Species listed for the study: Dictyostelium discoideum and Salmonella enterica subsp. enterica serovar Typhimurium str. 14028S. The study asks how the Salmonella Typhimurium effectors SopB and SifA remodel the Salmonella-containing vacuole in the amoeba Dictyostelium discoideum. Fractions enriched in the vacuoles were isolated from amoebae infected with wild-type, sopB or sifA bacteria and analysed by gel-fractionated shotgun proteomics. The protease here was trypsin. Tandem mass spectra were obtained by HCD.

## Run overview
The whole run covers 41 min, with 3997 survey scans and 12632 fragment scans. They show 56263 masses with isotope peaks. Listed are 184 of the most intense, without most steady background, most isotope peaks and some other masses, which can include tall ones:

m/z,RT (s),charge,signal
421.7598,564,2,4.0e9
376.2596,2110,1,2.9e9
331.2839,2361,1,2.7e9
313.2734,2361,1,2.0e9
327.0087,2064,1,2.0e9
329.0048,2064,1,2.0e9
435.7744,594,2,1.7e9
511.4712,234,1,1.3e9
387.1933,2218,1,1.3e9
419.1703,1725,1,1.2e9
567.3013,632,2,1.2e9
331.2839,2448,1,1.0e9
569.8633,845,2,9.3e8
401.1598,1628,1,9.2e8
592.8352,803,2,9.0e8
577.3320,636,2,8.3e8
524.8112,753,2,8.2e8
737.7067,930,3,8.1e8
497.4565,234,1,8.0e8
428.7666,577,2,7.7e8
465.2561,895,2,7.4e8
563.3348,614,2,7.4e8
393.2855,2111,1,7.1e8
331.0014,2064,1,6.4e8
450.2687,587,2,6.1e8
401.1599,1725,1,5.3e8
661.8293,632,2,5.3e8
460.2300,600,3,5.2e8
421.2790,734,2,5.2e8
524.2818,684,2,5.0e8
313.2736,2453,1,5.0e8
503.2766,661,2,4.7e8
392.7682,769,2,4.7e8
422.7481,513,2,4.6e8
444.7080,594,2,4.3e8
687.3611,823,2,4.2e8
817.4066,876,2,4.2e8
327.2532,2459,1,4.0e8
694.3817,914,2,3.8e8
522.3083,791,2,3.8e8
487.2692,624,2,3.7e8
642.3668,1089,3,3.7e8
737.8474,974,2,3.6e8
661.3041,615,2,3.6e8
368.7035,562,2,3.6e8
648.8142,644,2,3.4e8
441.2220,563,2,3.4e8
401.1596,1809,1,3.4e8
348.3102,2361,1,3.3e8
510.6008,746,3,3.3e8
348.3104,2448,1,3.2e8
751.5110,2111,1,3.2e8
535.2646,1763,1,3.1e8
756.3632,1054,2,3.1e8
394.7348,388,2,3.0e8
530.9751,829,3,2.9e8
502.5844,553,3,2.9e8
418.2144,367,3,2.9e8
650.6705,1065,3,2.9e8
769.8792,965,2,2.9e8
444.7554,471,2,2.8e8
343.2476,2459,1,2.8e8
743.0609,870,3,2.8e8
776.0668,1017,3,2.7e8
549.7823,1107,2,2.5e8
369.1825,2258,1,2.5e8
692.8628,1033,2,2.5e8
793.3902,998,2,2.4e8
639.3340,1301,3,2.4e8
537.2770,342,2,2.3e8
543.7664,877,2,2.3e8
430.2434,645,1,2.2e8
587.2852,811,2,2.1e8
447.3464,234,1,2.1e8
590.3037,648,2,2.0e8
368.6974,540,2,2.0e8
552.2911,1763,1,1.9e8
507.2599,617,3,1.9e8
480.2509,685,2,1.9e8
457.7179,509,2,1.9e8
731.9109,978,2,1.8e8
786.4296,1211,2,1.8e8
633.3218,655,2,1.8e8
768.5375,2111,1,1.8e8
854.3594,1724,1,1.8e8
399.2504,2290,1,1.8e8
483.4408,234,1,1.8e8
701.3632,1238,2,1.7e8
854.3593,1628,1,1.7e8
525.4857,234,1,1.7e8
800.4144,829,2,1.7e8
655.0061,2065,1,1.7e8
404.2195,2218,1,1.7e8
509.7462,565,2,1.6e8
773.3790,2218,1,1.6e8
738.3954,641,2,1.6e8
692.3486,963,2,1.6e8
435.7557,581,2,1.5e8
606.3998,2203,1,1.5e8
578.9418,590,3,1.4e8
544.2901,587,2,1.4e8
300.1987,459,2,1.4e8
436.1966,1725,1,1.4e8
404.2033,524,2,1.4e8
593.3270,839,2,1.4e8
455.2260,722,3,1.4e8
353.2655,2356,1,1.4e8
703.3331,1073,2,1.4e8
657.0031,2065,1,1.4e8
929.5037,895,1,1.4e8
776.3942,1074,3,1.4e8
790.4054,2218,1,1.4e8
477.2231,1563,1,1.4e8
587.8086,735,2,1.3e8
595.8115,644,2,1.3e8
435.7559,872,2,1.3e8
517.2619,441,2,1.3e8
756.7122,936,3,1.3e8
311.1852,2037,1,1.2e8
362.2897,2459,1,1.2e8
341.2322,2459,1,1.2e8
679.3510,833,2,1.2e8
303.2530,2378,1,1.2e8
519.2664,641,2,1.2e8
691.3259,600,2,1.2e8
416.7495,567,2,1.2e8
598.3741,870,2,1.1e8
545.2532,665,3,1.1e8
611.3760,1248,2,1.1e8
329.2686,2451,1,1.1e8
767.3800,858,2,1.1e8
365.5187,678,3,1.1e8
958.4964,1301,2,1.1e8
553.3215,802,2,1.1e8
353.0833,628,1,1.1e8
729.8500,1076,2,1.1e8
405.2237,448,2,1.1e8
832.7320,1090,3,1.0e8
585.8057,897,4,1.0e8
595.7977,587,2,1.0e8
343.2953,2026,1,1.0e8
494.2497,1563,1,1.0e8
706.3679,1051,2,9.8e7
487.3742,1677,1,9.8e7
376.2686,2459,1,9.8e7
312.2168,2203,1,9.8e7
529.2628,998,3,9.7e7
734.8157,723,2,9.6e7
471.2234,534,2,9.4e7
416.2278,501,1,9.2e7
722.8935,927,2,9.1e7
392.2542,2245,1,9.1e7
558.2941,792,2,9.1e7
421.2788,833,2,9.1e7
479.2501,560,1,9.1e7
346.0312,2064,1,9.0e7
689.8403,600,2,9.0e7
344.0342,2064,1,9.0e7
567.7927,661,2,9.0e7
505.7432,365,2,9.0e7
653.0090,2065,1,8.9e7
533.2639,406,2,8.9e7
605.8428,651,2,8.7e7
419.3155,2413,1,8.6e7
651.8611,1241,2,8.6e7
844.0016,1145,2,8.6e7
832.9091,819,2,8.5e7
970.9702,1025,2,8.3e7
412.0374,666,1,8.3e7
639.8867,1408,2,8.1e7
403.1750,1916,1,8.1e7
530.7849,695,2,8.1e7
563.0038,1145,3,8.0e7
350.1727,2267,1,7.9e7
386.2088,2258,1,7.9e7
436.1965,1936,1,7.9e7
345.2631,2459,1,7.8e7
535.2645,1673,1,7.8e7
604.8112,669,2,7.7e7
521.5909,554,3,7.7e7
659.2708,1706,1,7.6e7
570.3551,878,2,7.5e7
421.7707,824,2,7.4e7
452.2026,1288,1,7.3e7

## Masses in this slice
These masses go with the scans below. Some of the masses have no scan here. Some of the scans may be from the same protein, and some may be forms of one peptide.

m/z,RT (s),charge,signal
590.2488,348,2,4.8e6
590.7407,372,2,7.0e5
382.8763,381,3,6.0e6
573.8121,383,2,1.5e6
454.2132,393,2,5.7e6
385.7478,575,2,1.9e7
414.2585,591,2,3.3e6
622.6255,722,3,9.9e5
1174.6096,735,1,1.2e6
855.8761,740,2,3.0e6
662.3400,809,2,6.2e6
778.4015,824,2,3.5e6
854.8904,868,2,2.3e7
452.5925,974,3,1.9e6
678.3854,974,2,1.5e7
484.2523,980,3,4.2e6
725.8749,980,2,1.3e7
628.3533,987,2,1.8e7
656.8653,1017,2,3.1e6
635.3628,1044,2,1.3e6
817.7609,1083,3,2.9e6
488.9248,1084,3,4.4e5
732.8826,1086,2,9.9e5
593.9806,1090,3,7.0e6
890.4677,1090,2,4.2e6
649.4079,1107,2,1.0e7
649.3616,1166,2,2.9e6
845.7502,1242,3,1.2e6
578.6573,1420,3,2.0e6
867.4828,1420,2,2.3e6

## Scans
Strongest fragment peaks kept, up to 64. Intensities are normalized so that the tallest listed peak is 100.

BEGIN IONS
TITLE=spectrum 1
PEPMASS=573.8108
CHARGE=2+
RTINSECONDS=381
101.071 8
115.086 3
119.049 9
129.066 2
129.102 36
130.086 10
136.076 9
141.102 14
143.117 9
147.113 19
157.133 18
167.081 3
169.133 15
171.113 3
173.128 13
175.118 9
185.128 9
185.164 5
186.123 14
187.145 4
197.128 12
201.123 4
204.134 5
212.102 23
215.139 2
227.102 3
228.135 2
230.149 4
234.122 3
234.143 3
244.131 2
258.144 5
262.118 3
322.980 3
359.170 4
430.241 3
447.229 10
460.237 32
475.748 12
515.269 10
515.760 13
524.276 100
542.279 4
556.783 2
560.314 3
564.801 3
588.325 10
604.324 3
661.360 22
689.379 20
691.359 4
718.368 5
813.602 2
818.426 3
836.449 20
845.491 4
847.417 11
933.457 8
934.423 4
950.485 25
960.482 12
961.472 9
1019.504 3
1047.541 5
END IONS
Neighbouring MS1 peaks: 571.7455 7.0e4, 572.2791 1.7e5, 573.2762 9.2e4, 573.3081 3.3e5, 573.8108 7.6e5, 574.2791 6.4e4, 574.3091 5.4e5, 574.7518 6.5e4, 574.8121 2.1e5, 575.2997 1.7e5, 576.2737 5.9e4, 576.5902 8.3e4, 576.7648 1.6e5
Proposed peptide: VPNFTKPSEK (confidence 0.99)
Source protein: RING finger protein 17 (snd1, Q54WH0)
Assignments: 147.113 y1 | 460.237 y4 | 689.379 y6 | 836.449 y7 | 950.485 y8 | 475.748 y8++ | 1047.541 y9 | 524.276 y9++ | 197.128 b2 | 129.102 y1-H2O | 130.086 y1-NH3 | 258.144 y2-H2O | 933.457 y8-NH3 | 515.269 y9-H2O++ | 515.760 y9-NH3++ | 169.133 a2 | 564.801 precursor-H2O++ | 212.102 int. PN | 230.149 int. TK | 234.122 int. NF-CO | 262.118 int. NF | 359.170 int. PNF

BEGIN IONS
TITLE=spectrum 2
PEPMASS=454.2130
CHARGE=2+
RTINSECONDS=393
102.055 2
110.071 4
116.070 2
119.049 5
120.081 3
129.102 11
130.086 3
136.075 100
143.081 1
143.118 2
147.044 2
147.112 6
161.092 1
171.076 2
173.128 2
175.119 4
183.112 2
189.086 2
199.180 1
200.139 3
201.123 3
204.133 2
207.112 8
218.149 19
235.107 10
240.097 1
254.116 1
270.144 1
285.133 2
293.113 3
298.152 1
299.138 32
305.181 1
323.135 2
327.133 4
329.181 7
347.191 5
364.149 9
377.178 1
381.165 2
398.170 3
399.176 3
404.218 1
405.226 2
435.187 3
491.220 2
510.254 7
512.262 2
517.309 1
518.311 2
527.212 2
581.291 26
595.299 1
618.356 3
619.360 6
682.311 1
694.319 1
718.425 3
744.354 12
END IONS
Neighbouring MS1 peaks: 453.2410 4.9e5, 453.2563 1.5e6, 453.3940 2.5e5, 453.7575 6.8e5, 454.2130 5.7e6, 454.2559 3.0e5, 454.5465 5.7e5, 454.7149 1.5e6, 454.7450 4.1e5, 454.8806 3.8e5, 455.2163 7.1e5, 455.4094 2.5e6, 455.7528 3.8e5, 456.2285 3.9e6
Proposed peptide: YYAYEAK (confidence 0.99)
Source protein: RING finger protein 17 (snd1, Q54WH0)
Assignments: 147.112 y1 | 218.149 y2 | 347.191 y3 | 510.254 y4 | 581.291 y5 | 744.354 y6 | 327.133 b2 | 398.170 b3 | 129.102 y1-H2O | 130.086 y1-NH3 | 200.139 y2-H2O | 201.123 y2-NH3 | 329.181 y3-H2O | 299.138 a2 | 207.112 int. YA-CO | 235.107 int. YA | 293.113 int. YE | 364.149 int. AYE | 435.187 int. AYEA | 527.212 int. YAYE | 102.055 Imm-E | 136.075 Imm-Y

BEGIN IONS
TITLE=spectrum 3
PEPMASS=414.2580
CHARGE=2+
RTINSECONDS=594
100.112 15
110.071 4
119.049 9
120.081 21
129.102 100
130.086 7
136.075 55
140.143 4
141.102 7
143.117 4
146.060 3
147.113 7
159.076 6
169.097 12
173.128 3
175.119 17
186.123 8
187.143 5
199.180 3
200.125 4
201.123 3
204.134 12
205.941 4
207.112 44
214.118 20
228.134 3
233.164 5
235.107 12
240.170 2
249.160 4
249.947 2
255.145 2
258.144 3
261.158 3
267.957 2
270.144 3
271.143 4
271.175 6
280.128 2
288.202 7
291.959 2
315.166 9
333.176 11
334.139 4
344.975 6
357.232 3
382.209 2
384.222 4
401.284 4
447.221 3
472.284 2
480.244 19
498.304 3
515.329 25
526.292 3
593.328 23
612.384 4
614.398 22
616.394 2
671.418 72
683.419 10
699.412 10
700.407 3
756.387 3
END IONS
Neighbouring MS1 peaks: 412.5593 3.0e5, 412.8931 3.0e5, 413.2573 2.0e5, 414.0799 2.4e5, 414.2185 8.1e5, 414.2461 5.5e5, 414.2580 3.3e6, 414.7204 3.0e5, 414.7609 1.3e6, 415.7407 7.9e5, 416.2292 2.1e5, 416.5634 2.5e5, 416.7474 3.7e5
Proposed peptide: [+57.0215]-VGVNIIR (confidence 0.85) / none of these (confidence 0.15)
Source protein: RING finger protein 17 (snd1, Q54WH0)
Assignments: 175.119 y1 | 288.202 y2 | 401.284 y3 | 515.329 y4 | 614.398 y5 | 671.418 y6 | 214.118 b2 | 271.175 y2-NH3 | 498.304 y4-NH3 | 129.102 a1 | 186.123 a2 | 228.134 int. NI | 384.222 int. GVNI

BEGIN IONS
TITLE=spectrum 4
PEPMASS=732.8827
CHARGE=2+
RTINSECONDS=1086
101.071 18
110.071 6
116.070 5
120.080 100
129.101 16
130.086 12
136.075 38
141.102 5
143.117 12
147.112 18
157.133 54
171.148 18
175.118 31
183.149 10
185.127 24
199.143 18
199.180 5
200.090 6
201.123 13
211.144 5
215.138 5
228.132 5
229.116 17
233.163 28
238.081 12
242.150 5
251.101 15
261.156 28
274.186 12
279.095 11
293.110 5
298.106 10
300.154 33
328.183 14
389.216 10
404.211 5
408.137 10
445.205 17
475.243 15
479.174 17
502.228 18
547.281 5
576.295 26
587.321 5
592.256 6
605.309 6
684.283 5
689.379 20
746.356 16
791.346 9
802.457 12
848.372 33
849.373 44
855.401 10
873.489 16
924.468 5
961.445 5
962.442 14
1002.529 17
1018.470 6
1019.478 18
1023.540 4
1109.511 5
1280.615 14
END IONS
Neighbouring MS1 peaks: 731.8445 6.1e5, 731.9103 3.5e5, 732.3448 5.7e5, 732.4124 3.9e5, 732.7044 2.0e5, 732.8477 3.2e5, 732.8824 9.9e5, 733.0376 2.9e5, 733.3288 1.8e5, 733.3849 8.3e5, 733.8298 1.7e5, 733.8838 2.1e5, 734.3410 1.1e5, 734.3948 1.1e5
Proposed peptide: AIDYEALITAE[+14.0157]NK (confidence 0.90)
Source protein: RING finger protein 17 (snd1, Q54WH0)
Assignments: 147.112 y1 | 261.156 y2 | 404.211 y3 | 475.243 y4 | 576.295 y5 | 689.379 y6 | 802.457 y7 | 873.489 y8 | 1002.529 y9 | 1280.615 y11 | 185.127 b2 | 300.154 b3 | 592.256 b5 | 129.101 y1-H2O | 130.086 y1-NH3 | 445.205 b4-H2O | 157.133 a2 | 408.137 int. DYE | 479.174 int. DYEA | 136.075 Imm-Y

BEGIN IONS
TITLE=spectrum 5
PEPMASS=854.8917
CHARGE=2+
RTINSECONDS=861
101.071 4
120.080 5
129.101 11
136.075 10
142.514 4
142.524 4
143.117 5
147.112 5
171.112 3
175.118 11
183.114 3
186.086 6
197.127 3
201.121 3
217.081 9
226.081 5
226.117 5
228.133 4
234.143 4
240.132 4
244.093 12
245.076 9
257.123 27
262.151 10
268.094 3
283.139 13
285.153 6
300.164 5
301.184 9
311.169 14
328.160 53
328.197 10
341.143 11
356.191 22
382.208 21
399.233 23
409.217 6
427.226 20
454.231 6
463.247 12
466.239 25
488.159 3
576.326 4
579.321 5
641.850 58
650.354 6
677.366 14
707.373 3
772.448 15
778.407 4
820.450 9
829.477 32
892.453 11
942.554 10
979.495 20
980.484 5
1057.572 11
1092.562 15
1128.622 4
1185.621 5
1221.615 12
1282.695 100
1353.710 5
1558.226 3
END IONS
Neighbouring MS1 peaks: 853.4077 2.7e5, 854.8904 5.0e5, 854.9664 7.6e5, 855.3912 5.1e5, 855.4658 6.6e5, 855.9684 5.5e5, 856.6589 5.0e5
Proposed peptide: DENEELSNQALGFSR (confidence 0.99)
Source protein: RING finger protein 17 (snd1, Q54WH0)
Assignments: 175.118 y1 | 262.151 y2 | 409.217 y3 | 466.239 y4 | 579.321 y5 | 650.354 y6 | 778.407 y7 | 892.453 y8 | 979.495 y9 | 1092.562 y10 | 1221.615 y11 | 245.076 b2 | 488.159 b4 | 217.081 a2 | 101.071 Imm-Q | 120.080 Imm-F
Probably mixed in: VAGGAAPGADLGPVISAASK/2 at m/z 854.97, with 147.112 y1 | 171.112 b2 | 228.133 b3 | 234.143 y2 | 285.153 b4 | 356.191 b5 | 427.226 b6 | 463.247 y5 | 772.448 y8 | 829.477 y9 | 942.554 y10 | 1128.622 y12 | 1282.695 y14

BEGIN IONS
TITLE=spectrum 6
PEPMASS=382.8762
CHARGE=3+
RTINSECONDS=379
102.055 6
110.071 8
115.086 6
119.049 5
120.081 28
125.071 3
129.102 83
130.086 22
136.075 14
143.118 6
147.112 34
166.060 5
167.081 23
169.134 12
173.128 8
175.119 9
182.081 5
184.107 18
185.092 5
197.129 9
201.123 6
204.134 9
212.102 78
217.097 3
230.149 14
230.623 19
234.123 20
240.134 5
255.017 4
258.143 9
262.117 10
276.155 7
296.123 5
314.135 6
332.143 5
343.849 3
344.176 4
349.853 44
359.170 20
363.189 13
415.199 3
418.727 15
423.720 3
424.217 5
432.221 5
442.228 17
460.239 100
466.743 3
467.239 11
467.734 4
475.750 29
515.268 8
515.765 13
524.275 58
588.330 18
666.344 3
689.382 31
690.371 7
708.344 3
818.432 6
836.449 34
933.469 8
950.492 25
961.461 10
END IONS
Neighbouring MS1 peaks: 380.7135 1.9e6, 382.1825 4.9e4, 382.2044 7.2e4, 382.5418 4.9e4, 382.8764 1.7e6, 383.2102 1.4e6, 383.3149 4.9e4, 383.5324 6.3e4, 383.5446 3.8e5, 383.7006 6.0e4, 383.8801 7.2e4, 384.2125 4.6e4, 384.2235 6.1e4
Same neutral mass as scan 1, in a different charge state and at about the same time. Recurring here: that scan's b2, y1, y4, y6, y7, y8, y8++ and y9++.
Proposed peptide: VPNFTKPSEK (confidence 0.99)
Source protein: RING finger protein 17 (snd1, Q54WH0)
Assignments: 147.112 y1 | 276.155 y2 | 363.189 y3 | 460.239 y4 | 230.623 y4++ | 588.330 y5 | 689.382 y6 | 836.449 y7 | 418.727 y7++ | 950.492 y8 | 475.750 y8++ | 524.275 y9++ | 349.853 y9+++ | 197.129 b2 | 129.102 y1-H2O | 130.086 y1-NH3 | 258.143 y2-H2O | 442.228 y4-H2O | 818.432 y7-H2O | 933.469 y8-NH3 | 466.743 y8-H2O++ | 467.239 y8-NH3++ | 515.268 y9-H2O++ | 515.765 y9-NH3++ | 169.134 a2 | 167.081 int. PS-H2O | 184.107 int. PN-CO | 185.092 int. PS | 212.102 int. PN | 230.149 int. TK | 234.123 int. NF-CO | 262.117 int. NF | 296.123 int. PSE-H2O | 314.135 int. PSE | 359.170 int. PNF | 102.055 Imm-E | 120.081 Imm-F

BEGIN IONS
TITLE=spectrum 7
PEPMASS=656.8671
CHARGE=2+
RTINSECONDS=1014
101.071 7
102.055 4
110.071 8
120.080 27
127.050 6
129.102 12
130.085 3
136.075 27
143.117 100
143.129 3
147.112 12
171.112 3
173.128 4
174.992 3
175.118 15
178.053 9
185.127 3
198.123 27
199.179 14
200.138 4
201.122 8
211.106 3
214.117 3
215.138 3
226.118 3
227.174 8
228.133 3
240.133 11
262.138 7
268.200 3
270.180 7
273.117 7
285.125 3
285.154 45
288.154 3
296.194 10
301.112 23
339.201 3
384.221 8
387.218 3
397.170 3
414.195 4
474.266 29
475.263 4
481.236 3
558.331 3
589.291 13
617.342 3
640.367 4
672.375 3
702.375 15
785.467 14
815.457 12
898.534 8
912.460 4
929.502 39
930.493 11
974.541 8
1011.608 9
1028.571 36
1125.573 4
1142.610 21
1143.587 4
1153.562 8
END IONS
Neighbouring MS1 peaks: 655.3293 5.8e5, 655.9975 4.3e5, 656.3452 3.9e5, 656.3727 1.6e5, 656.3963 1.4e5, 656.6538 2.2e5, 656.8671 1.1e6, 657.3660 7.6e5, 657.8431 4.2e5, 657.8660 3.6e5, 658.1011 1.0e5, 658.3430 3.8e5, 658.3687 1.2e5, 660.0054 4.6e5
Proposed peptide: [+57.0215]-INVNLIDLGER (confidence 0.80) / none of these (confidence 0.20)
Source protein: RING finger protein 17 (snd1, Q54WH0), if the peptide is right
Assignments: 175.118 y1 | 474.266 y4 | 589.291 y5 | 702.375 y6 | 815.457 y7 | 929.502 y8 | 1028.571 y9 | 1142.610 y10 | 171.112 b1 | 285.154 b2 | 384.221 b3 | 481.236 b4-NH3 | 143.117 a1 | 199.179 int. LI-CO | 200.138 int. NL-CO | 214.117 int. NV | 227.174 int. LI | 228.133 int. NL | 102.055 Imm-E

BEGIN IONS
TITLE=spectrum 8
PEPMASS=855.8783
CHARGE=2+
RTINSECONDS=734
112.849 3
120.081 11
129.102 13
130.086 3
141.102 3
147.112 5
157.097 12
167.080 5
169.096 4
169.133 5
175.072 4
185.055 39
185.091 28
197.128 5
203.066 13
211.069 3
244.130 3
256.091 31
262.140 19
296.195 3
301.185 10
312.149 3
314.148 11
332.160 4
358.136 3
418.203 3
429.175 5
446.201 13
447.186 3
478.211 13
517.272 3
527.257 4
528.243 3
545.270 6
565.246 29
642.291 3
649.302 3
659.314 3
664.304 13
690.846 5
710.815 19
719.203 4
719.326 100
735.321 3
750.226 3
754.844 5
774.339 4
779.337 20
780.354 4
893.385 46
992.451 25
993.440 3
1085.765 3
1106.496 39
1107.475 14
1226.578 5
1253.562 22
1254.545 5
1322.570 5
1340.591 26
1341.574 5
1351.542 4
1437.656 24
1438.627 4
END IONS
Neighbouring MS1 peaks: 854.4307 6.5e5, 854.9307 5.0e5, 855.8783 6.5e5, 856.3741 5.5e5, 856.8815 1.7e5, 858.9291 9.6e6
Proposed peptide: DSAPSFNVNDVSSEDK (confidence 0.99)
Source protein: RING finger protein 17 (snd1, Q54WH0)
Assignments: 147.112 y1 | 262.140 y2 | 478.211 y4 | 565.246 y5 | 664.304 y6 | 779.337 y7 | 893.385 y8 | 992.451 y9 | 1106.496 y10 | 1253.562 y11 | 1340.591 y12 | 1437.656 y13 | 719.326 y13++ | 754.844 y14++ | 203.066 b2 | 129.102 y1-H2O | 130.086 y1-NH3 | 244.130 y2-H2O | 1322.570 y12-H2O | 710.815 y13-NH3++ | 185.055 b2-H2O | 256.091 b3-H2O | 175.072 a2 | 141.102 int. AP-CO | 157.097 int. PS-CO | 167.080 int. PS-H2O | 169.096 int. AP | 185.091 int. PS | 314.148 int. PSF-H2O | 332.160 int. PSF | 446.201 int. PSFN | 545.270 int. PSFNV | 659.314 int. PSFNVN | 120.081 Imm-F

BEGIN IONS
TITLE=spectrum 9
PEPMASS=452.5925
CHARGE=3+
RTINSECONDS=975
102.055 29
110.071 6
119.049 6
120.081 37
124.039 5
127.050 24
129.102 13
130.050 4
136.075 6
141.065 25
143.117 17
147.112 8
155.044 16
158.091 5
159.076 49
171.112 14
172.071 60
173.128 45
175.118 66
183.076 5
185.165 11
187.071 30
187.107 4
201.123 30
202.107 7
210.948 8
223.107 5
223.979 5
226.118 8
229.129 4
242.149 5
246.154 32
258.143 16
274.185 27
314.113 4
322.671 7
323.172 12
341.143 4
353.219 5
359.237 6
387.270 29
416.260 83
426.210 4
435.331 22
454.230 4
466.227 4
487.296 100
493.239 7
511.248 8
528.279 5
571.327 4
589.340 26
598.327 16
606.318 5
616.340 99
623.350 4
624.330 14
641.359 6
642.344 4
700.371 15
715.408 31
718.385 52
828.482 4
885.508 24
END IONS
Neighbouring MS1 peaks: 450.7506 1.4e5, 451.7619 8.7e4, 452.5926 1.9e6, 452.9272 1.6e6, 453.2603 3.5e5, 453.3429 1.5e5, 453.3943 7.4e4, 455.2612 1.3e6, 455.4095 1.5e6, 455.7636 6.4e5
Proposed peptide: GNVSLGLVEAGLAR (confidence 0.99)
Source protein: RING finger protein 17 (snd1, Q54WH0)
Assignments: 175.118 y1 | 246.154 y2 | 359.237 y3 | 416.260 y4 | 487.296 y5 | 616.340 y6 | 715.408 y7 | 828.482 y8 | 885.508 y9 | 172.071 b2 | 528.279 b6 | 641.359 b7 | 158.091 y1-NH3 | 229.129 y2-NH3 | 598.327 y6-H2O | 155.044 b2-NH3 | 341.143 b4-NH3 | 454.230 b5-NH3 | 511.248 b6-NH3 | 623.350 b7-H2O | 624.330 b7-NH3 | 143.117 int. LG-CO | 171.112 int. LG | 173.128 int. SL-CO | 187.107 int. VS | 201.123 int. SL | 242.149 int. AGL | 258.143 int. SLG | 102.055 Imm-E

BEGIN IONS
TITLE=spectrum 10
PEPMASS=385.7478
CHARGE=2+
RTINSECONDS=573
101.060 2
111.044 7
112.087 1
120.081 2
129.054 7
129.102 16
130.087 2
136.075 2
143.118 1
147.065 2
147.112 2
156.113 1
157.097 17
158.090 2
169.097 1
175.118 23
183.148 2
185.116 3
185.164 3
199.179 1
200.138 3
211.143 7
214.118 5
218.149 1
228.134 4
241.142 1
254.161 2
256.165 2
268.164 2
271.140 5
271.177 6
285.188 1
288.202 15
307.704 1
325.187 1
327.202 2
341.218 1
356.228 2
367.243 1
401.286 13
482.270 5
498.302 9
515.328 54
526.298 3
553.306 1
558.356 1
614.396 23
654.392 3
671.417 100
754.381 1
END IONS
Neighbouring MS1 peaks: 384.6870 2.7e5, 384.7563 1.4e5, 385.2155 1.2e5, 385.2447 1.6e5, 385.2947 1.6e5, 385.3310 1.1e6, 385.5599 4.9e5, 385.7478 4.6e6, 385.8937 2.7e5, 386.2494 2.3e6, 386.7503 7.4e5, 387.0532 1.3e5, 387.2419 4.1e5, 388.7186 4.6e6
Against scan 3, this peptide measures about 57.02 Da lighter. Shared peaks include that scan's y1, y2, y3, y4, y5 and y6. Moved by the same mass: that scan's b2 to 157.097.
Proposed peptide: VGVNIIR (confidence 0.99)
Source protein: RING finger protein 17 (snd1, Q54WH0)
Assignments: 175.118 y1 | 288.202 y2 | 401.286 y3 | 515.328 y4 | 614.396 y5 | 307.704 y5++ | 671.417 y6 | 157.097 b2 | 256.165 b3 | 158.090 y1-NH3 | 271.177 y2-NH3 | 498.302 y4-NH3 | 654.392 y6-NH3 | 129.102 a2 | 200.138 int. NI-CO | 214.118 int. VN | 228.134 int. NI | 271.140 int. GVN | 327.202 int. VNI | 341.218 int. NII | 112.087 Imm-R-NH3

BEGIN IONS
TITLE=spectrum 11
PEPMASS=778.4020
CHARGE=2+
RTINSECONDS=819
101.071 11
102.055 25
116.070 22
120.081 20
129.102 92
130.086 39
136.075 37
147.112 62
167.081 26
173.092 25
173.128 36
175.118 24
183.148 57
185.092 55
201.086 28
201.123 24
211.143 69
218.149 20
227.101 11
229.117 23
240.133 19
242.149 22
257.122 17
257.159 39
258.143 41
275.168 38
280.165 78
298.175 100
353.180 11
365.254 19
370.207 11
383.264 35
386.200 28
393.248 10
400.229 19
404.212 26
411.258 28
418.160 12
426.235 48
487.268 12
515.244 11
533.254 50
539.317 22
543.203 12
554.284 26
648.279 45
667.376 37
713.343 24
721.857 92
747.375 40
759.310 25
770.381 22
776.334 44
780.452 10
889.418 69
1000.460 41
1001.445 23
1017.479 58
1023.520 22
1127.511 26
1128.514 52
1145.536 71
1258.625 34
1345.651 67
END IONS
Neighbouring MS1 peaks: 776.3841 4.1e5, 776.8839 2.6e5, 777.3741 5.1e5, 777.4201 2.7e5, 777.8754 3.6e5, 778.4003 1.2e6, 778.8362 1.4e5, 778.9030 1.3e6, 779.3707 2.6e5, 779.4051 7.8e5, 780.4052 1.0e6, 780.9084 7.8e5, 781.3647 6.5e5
Proposed peptide: LPSIQQLQDEEQK (confidence 0.99)
Source protein: RING finger protein 17 (snd1, Q54WH0)
Assignments: 147.112 y1 | 275.168 y2 | 404.212 y3 | 533.254 y4 | 648.279 y5 | 776.334 y6 | 889.418 y7 | 1017.479 y8 | 1145.536 y9 | 1258.625 y10 | 1345.651 y11 | 721.857 y12++ | 211.143 b2 | 298.175 b3 | 411.258 b4 | 539.317 b5 | 667.376 b6 | 780.452 b7 | 129.102 y1-H2O | 130.086 y1-NH3 | 257.159 y2-H2O | 258.143 y2-NH3 | 386.200 y3-H2O | 515.244 y4-H2O | 759.310 y6-NH3 | 1000.460 y8-NH3 | 1128.514 y9-NH3 | 713.343 y12-NH3++ | 280.165 b3-H2O | 393.248 b4-H2O | 183.148 a2 | 383.264 a4 | 167.081 int. PS-H2O | 173.128 int. SI-CO | 185.092 int. PS | 201.123 int. SI | 242.149 int. IQ | 257.122 int. QQ | 370.207 int. IQQ | 426.235 int. PSIQ | 101.071 Imm-Q | 102.055 Imm-E

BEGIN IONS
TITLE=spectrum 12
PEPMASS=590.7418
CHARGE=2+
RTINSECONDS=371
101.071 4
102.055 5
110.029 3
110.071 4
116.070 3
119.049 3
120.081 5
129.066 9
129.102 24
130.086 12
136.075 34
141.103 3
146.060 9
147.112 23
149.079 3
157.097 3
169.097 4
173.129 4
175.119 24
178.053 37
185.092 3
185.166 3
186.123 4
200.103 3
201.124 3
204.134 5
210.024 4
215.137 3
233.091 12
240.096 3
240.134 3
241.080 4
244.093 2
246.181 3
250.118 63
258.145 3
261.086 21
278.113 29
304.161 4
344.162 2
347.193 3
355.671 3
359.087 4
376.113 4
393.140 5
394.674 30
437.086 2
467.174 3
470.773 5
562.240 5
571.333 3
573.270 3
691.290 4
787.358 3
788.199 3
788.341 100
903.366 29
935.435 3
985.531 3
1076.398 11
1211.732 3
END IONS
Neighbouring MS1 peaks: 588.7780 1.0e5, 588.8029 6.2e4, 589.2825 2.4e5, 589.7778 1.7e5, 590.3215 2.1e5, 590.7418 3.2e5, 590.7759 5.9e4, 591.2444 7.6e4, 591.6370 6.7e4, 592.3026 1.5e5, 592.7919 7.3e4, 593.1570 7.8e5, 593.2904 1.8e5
Proposed peptide: NYDPEEEQ[+0.9840]R (confidence 0.99)
Source protein: RING finger protein 17 (snd1, Q54WH0)
Assignments: 175.119 y1 | 304.161 y2 | 562.240 y4 | 691.290 y5 | 788.341 y6 | 394.674 y6++ | 903.366 y7 | 278.113 b2 | 393.140 b3 | 261.086 b2-NH3 | 376.113 b3-NH3 | 250.118 a2 | 102.055 Imm-E | 136.075 Imm-Y

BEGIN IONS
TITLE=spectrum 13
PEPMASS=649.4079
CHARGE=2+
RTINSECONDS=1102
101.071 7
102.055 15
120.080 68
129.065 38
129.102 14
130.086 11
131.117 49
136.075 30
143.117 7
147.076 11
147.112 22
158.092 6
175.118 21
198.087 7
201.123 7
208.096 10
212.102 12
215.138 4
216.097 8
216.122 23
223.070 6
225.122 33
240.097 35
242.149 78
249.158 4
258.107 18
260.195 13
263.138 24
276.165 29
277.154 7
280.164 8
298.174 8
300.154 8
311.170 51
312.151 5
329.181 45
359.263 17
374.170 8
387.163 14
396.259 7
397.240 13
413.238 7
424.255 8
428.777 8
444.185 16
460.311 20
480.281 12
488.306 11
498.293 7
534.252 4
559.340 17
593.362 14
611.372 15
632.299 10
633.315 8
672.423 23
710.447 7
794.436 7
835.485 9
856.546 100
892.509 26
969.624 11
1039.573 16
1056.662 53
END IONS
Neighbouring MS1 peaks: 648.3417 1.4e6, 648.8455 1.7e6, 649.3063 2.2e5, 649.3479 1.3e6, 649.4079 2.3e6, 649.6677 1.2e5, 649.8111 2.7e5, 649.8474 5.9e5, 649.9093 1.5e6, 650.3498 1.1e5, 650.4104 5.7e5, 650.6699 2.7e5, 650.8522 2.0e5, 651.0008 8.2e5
Proposed peptide: LQSLPSLVTLVK (confidence 0.98)
Source protein: RING finger protein 17 (snd1, Q54WH0)
Assignments: 147.112 y1 | 359.263 y3 | 460.311 y4 | 856.546 y8 | 428.777 y8++ | 969.624 y9 | 1056.662 y10 | 242.149 b2 | 329.181 b3 | 129.102 y1-H2O | 130.086 y1-NH3 | 225.122 b2-NH3 | 311.170 b3-H2O | 312.151 b3-NH3 | 424.255 b4-H2O | 280.164 int. SLP-H2O | 298.174 int. SLP | 397.240 int. PSLV | 498.293 int. PSLVT | 611.372 int. PSLVTL | 101.071 Imm-Q
Probably mixed in: EQFGYLAEVLK/2 at m/z 648.84, with 258.107 b2 | 260.195 y2 | 488.306 y4 | 559.340 y5 | 672.423 y6 | 835.485 y7 | 892.509 y8 | 1039.573 y9

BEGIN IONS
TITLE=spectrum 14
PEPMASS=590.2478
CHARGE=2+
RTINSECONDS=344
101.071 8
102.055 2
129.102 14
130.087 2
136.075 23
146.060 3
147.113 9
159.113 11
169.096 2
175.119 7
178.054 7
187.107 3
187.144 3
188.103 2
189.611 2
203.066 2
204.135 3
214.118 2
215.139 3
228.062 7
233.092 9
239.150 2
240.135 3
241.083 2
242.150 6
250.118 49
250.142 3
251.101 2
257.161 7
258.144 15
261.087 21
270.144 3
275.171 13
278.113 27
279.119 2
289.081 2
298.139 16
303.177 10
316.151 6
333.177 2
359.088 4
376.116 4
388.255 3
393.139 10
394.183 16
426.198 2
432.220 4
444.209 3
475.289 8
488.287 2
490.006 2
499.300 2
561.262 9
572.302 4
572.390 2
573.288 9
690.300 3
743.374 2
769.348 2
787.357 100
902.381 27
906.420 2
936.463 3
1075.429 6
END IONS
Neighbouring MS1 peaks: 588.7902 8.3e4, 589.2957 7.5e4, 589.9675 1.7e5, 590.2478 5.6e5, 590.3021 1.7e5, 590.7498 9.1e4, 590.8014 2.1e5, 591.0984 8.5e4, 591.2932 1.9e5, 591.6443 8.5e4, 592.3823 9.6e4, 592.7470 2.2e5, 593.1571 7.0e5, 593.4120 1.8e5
Against scan 12, this peptide measures about 0.99 Da lighter. Shared peaks include that scan's b2, b3 and y1. Moved by the same mass, divided by the ion's charge: scan 12's y2 to 303.177, y4 to 561.262, y5 to 690.300, y6 to 787.357, y6++ to 394.183.
Proposed peptide: NYDPEEEQR (confidence 0.99)
Source protein: RING finger protein 17 (snd1, Q54WH0)
Assignments: 175.119 y1 | 303.177 y2 | 432.220 y3 | 561.262 y4 | 690.300 y5 | 787.357 y6 | 394.183 y6++ | 902.381 y7 | 278.113 b2 | 393.139 b3 | 769.348 y6-H2O | 261.087 b2-NH3 | 376.116 b3-NH3 | 250.118 a2 | 101.071 Imm-Q | 102.055 Imm-E | 136.075 Imm-Y

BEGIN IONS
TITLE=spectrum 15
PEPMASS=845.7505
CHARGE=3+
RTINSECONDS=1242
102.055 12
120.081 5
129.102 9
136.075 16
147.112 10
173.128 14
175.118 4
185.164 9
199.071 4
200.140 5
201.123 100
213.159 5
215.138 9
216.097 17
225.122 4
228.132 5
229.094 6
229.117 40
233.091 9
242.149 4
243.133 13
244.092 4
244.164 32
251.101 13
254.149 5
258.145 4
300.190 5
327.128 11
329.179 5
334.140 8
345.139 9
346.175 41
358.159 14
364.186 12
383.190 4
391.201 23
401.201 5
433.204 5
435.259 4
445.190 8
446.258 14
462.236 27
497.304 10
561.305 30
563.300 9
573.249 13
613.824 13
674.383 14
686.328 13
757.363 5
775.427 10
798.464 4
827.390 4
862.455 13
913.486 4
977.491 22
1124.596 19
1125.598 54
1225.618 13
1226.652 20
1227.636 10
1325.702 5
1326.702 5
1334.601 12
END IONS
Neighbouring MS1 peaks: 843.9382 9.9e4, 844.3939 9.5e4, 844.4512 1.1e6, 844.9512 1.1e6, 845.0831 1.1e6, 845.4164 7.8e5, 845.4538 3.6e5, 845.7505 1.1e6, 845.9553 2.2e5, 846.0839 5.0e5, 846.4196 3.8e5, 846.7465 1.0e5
Proposed peptide: DIESQLASLEINNEDSTIVAM[+15.9949]PK at M+2 (confidence 0.99)
Source protein: RING finger protein 17 (snd1, Q54WH0)
Assignments: 147.112 y1 | 244.164 y2 | 391.201 y3 | 462.236 y4 | 561.305 y5 | 674.383 y6 | 775.427 y7 | 862.455 y8 | 977.491 y9 | 1334.601 y12 | 229.117 b2 | 358.159 b3 | 445.190 b4 | 573.249 b5 | 686.328 b6 | 757.363 b7 | 129.102 y1-H2O | 497.304 y5-CH4SO | 329.179 y6-NH3++ | 798.464 y8-CH4SO | 201.123 a2 | 185.164 int. IV-CO | 200.140 int. IN-CO | 213.159 int. IV | 215.138 int. TI | 216.097 int. SQ | 225.122 int. IE-H2O | 228.132 int. IN | 229.094 int. NN | 242.149 int. QL | 243.133 int. IE | 244.092 int. NE | 327.128 int. ESQ-H2O | 345.139 int. ESQ | 401.201 int. ASLE | 102.055 Imm-E

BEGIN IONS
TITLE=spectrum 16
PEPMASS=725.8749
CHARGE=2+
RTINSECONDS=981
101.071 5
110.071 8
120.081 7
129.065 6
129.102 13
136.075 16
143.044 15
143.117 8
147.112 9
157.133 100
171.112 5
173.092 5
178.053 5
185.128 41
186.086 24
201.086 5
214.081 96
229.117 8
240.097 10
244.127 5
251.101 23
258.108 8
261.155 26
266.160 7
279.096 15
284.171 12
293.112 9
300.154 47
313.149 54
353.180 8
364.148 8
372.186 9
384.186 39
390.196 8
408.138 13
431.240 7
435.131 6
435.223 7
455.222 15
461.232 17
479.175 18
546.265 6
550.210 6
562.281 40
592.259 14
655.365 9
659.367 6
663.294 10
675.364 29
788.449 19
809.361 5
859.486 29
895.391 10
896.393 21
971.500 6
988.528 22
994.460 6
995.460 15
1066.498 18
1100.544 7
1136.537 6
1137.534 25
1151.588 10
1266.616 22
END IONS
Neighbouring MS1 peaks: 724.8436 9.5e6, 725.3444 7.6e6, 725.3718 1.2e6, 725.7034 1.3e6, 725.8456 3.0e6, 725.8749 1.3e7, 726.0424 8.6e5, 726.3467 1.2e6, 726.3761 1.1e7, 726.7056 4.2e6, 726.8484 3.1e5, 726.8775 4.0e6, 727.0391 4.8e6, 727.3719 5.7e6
Compared with scan 4, the neutral mass is about 14.02 Da lighter. Recurring here: scan 4's b2, b3, b5, y1 and y2. Moved by the same mass: scan 4's y3 to 390.196, y4 to 461.232, y5 to 562.281, y6 to 675.364, y7 to 788.449.
Proposed peptide: AIDYEALITAENK (confidence 0.99)
Source protein: RING finger protein 17 (snd1, Q54WH0)
Assignments: 147.112 y1 | 261.155 y2 | 390.196 y3 | 461.232 y4 | 562.281 y5 | 675.364 y6 | 788.449 y7 | 859.486 y8 | 988.528 y9 | 1151.588 y10 | 1266.616 y11 | 185.128 b2 | 300.154 b3 | 592.259 b5 | 663.294 b6 | 129.102 y1-H2O | 244.127 y2-NH3 | 372.186 y3-H2O | 971.500 y9-NH3 | 157.133 a2 | 173.092 int. TA | 201.086 int. EA | 229.117 int. ID | 251.101 int. DY-CO | 279.096 int. DY | 293.112 int. YE | 364.148 int. YEA | 408.138 int. DYE | 479.175 int. DYEA | 136.075 Imm-Y

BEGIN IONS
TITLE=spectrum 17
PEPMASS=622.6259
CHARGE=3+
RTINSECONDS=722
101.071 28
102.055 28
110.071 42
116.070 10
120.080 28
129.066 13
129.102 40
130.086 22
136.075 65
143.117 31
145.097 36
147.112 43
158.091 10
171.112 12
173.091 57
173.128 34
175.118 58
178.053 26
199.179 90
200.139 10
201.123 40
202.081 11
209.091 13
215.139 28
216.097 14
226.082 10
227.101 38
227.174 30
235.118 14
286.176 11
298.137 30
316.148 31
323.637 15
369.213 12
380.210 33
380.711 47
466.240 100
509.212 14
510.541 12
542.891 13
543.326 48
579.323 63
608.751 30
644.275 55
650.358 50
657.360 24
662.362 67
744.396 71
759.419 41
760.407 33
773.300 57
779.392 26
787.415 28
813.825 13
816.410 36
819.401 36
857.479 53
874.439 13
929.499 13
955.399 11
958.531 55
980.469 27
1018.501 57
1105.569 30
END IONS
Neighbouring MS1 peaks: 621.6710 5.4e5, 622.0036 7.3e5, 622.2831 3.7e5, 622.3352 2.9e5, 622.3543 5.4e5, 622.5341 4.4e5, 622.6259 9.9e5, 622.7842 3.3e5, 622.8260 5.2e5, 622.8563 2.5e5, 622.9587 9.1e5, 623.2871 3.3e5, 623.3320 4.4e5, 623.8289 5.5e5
Against scan 5, this peptide measures about 157.09 Da heavier. The peaks in common include scan 5's y1, y4, y5 and y6.
Proposed peptide: RDENEELSNQ[+0.9840]ALGFSR (confidence 0.65) / RDENEELSN[+0.9840]QALGFSR (confidence 0.30)
The fragments leave the site open.
Source protein: RING finger protein 17 (snd1, Q54WH0)
Assignments for the leading candidate: 175.118 y1 | 466.240 y4 | 579.323 y5 | 650.358 y6 | 779.392 y7 | 980.469 y9 | 773.300 b6 | 608.751 b10++ | 644.275 b11++ | 158.091 y1-NH3 | 955.399 b8-H2O | 102.055 Imm-E | 120.080 Imm-F

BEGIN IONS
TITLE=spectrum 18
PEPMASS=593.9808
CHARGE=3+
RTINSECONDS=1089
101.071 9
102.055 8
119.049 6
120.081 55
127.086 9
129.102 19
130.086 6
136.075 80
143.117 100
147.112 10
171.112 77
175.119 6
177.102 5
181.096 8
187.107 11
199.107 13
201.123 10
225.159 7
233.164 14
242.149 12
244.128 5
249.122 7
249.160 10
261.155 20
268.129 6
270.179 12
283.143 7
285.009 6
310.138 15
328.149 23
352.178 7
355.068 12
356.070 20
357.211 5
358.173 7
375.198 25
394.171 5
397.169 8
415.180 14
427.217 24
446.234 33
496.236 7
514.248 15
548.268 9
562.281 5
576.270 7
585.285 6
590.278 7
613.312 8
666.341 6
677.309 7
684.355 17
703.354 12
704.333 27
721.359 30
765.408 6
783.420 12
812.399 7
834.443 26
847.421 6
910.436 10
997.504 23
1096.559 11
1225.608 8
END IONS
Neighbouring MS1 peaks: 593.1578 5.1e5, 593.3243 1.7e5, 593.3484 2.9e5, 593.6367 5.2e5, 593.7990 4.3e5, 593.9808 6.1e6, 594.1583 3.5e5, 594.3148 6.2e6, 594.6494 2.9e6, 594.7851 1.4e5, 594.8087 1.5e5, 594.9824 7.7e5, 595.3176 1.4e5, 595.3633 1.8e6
Proposed peptide: AVVSPTEVYLQFANNK (confidence 0.99)
Source protein: RING finger protein 17 (snd1, Q54WH0)
Assignments: 147.112 y1 | 261.155 y2 | 375.198 y3 | 446.234 y4 | 721.359 y6 | 834.443 y7 | 997.504 y8 | 1225.608 y10 | 613.312 y10++ | 171.112 b2 | 270.179 b3 | 357.211 b4 | 684.355 b7 | 783.420 b8 | 129.102 y1-H2O | 130.086 y1-NH3 | 244.128 y2-NH3 | 358.173 y3-NH3 | 576.270 y5-NH3 | 704.333 y6-NH3 | 703.354 y12-H2O++ | 666.341 b7-H2O | 765.408 b8-H2O | 143.117 a2 | 181.096 int. PT-H2O | 187.107 int. VS | 199.107 int. PT | 242.149 int. LQ | 310.138 int. PTE-H2O | 328.149 int. PTE | 415.180 int. SPTE | 427.217 int. PTEV | 590.278 int. PTEVY | 101.071 Imm-Q | 102.055 Imm-E | 120.081 Imm-F | 136.075 Imm-Y

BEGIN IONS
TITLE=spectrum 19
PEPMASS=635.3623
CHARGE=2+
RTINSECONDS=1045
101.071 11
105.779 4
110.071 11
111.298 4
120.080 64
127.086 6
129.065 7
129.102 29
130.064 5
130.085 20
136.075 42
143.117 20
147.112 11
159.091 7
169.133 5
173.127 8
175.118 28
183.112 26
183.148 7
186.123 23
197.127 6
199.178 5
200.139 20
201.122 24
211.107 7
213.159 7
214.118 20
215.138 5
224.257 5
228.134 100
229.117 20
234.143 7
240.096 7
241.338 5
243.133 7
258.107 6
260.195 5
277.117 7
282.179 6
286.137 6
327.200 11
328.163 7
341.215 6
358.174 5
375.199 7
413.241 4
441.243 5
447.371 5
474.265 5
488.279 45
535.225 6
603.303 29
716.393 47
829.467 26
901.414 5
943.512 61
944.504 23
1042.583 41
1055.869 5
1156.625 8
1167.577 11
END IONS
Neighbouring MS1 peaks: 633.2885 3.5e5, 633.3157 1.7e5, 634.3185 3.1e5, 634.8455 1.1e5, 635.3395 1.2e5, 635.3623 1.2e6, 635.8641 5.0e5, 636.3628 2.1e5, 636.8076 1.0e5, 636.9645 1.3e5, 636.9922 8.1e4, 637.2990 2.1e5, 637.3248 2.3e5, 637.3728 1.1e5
Proposed peptide: INVNLIDLGE[+14.0157]R (confidence 0.90)
Source protein: RING finger protein 17 (snd1, Q54WH0)
Assignments: 175.118 y1 | 375.199 y3 | 488.279 y4 | 603.303 y5 | 716.393 y6 | 829.467 y7 | 943.512 y8 | 1042.583 y9 | 1156.625 y10 | 228.134 b2 | 327.200 b3 | 441.243 b4 | 358.174 y3-NH3 | 211.107 b2-NH3 | 200.139 a2 | 186.123 int. NV-CO | 201.122 int. ID-CO | 214.118 int. NV | 229.117 int. ID | 286.137 int. DLG | 341.215 int. NLI

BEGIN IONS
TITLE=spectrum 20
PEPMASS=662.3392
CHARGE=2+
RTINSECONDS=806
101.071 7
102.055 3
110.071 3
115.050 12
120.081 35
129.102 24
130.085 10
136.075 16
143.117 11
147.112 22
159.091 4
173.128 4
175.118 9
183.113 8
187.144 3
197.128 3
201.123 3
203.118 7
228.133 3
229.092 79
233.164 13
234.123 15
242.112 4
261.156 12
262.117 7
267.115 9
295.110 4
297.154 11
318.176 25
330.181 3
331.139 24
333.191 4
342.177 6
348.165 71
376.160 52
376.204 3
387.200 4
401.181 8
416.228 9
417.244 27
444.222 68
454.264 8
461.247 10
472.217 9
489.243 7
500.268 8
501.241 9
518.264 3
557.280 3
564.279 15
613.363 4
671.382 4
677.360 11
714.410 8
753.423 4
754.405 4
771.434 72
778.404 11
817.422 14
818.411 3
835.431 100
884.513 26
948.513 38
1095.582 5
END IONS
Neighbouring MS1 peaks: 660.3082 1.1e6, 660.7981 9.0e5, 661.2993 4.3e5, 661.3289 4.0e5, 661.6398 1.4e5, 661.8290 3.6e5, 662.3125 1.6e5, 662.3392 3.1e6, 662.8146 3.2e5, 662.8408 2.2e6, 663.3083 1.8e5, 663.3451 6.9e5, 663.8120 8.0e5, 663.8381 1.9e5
Proposed peptide: GGNFIGTLM[+15.9949]VGNK (confidence 0.99)
Source protein: RING finger protein 17 (snd1, Q54WH0)
Assignments: 147.112 y1 | 261.156 y2 | 318.176 y3 | 417.244 y4 | 564.279 y5 | 677.360 y6 | 778.404 y7 | 835.431 y8 | 948.513 y9 | 1095.582 y10 | 115.050 b2 | 229.092 b3 | 376.160 b4 | 489.243 b5 | 129.102 y1-H2O | 130.085 y1-NH3 | 613.363 y6-CH4SO | 714.410 y7-CH4SO | 771.434 y8-CH4SO | 817.422 y8-H2O | 818.411 y8-NH3 | 884.513 y9-CH4SO | 472.217 b5-NH3 | 348.165 a4 | 461.247 a5 | 234.123 int. NF-CO | 262.117 int. NF | 120.081 Imm-F

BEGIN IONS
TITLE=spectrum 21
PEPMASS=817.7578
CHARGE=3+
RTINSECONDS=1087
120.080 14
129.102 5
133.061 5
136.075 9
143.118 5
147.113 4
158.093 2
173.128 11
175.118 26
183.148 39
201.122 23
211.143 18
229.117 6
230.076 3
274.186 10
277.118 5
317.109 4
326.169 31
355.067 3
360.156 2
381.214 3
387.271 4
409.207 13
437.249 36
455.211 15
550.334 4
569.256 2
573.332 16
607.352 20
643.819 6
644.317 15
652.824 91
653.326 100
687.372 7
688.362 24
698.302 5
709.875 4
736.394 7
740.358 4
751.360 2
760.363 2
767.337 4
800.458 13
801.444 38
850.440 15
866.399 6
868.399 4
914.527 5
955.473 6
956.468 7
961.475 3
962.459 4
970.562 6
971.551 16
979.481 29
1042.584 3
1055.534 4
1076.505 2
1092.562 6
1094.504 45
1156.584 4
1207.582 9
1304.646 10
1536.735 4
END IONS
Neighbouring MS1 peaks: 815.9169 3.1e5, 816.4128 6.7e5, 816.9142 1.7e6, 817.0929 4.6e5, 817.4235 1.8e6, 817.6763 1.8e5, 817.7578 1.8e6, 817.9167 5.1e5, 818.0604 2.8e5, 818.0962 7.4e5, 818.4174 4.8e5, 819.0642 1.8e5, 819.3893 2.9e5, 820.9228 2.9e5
Proposed peptide: DIDGTQHVLLSDNAGIIN[+0.9840]GELVR at M+1 (confidence 0.90)
Source protein: RING finger protein 17 (snd1, Q54WH0)
Assignments: 175.118 y1 | 274.186 y2 | 387.271 y3 | 573.332 y5 | 688.362 y6 | 801.444 y7 | 914.527 y8 | 971.551 y9 | 1042.584 y10 | 736.394 y14++ | 229.117 b2 | 767.337 b7 | 866.399 b8 | 979.481 b9 | 1092.562 b10 | 740.358 b14++ | 1536.735 b15 | 158.093 y1-NH3 | 961.475 b9-H2O | 962.459 b9-NH3 | 201.122 a2 | 317.109 int. SDN

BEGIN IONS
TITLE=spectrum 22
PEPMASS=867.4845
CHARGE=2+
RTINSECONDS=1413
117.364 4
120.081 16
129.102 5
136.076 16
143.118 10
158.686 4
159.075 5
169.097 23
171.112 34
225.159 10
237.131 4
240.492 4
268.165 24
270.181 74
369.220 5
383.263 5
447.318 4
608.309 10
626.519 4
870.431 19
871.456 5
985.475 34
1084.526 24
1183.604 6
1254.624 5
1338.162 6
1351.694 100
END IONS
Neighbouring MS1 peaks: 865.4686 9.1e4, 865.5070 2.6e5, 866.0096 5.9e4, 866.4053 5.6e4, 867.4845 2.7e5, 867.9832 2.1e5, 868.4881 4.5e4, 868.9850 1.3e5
Proposed peptide: GIVLPAVVDYVFSAQR (confidence 0.99)
Source protein: RING finger protein 17 (snd1, Q54WH0)
Assignments: 608.309 y5 | 870.431 y7 | 985.475 y8 | 1084.526 y9 | 1183.604 y10 | 1254.624 y11 | 1351.694 y12 | 171.112 b2 | 270.181 b3 | 383.263 b4 | 143.118 a2 | 159.075 int. SA | 169.097 int. PA | 268.165 int. PAV | 120.081 Imm-F | 136.076 Imm-Y

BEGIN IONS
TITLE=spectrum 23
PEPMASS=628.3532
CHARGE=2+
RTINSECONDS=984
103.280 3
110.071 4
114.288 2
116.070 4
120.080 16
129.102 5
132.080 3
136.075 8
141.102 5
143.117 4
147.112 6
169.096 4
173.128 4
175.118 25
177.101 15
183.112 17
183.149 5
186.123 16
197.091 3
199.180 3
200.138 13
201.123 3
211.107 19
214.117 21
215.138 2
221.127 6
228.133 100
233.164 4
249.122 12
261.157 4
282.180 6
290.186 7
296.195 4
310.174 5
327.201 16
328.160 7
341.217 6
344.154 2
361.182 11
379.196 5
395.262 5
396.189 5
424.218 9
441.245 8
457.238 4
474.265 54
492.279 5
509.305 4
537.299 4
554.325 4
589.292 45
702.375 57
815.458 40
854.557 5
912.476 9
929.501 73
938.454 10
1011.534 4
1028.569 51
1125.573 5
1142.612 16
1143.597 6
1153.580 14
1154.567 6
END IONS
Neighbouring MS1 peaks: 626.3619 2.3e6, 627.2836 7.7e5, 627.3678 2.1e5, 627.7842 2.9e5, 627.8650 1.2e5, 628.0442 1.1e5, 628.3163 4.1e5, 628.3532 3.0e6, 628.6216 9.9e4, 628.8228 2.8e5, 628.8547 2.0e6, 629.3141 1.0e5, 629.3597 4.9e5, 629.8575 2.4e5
Relative to scan 19, this peptide measures about 14.02 Da lighter. Recurring here: scan 19's b2, b3, b4 and y1. Moved by the same mass: that scan's y3 to 361.182, y4 to 474.265, y5 to 589.292, y6 to 702.375, y7 to 815.458.
Proposed peptide: INVNLIDLGER (confidence 0.99)
Source protein: RING finger protein 17 (snd1, Q54WH0)
Assignments: 175.118 y1 | 361.182 y3 | 474.265 y4 | 589.292 y5 | 702.375 y6 | 815.458 y7 | 929.501 y8 | 1028.569 y9 | 1142.612 y10 | 228.133 b2 | 327.201 b3 | 441.245 b4 | 554.325 b5 | 344.154 y3-NH3 | 457.238 y4-NH3 | 912.476 y8-NH3 | 1011.534 y9-NH3 | 211.107 b2-NH3 | 310.174 b3-NH3 | 424.218 b4-NH3 | 537.299 b5-NH3 | 200.138 a2 | 186.123 int. NV-CO | 214.117 int. NV | 328.160 int. NVN | 341.217 int. NLI

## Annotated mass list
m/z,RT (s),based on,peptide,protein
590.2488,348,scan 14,NYDPEEEQR,snd1
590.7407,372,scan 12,NYDPEEEQ[+0.9840]R,snd1
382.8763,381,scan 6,VPNFTKPSEK,snd1
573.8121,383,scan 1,VPNFTKPSEK,snd1
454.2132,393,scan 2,YYAYEAK,snd1
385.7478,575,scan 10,VGVNIIR,snd1
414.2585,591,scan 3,[+57.0215]-VGVNIIR,snd1
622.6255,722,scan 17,RDENEELSNQ[+0.9840]ALGFSR (site uncertain),snd1
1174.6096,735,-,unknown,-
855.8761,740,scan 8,DSAPSFNVNDVSSEDK,snd1
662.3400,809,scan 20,GGNFIGTLM[+15.9949]VGNK,snd1
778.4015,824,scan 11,LPSIQQLQDEEQK,snd1
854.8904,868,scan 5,DENEELSNQALGFSR,snd1
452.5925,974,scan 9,GNVSLGLVEAGLAR,snd1
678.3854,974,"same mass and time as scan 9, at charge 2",GNVSLGLVEAGLAR,snd1
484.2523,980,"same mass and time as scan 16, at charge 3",AIDYEALITAENK,snd1
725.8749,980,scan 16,AIDYEALITAENK,snd1
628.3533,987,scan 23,INVNLIDLGER,snd1
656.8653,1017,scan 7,[+57.0215]-INVNLIDLGER (uncertain),"snd1, if the peptide is right"
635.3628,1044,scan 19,INVNLIDLGE[+14.0157]R,snd1
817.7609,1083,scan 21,DIDGTQHVLLSDNAGIIN[+0.9840]GELVR at M+1,snd1
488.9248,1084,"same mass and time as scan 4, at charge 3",AIDYEALITAE[+14.0157]NK,snd1
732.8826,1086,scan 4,AIDYEALITAE[+14.0157]NK,snd1
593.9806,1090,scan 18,AVVSPTEVYLQFANNK,snd1
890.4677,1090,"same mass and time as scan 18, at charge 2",AVVSPTEVYLQFANNK,snd1
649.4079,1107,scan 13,LQSLPSLVTLVK,snd1
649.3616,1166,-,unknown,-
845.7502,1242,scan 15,DIESQLASLEINNEDSTIVAM[+15.9949]PK at M+2,snd1
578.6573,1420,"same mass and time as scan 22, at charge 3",GIVLPAVVDYVFSAQR,snd1
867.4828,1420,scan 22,GIVLPAVVDYVFSAQR,snd1

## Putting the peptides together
- Scans 1, 2, 3, 4, 5, 6, 8, 9, 10, 11, 12, 13, 14, 15, 16, 17, 18, 19, 20, 21, 22 and 23: 17 peptides of RING finger protein 17 (snd1, Q54WH0). These scans cover residues 385-394, 404-410, 451-464, 475-487, 500-515, 530-545, 569-584, 602-614, 658-666, 693-708, 711-733, 761-771, 790-801, 830-859 and 871-883 of its 921 residues. Scan 7 may belong here too.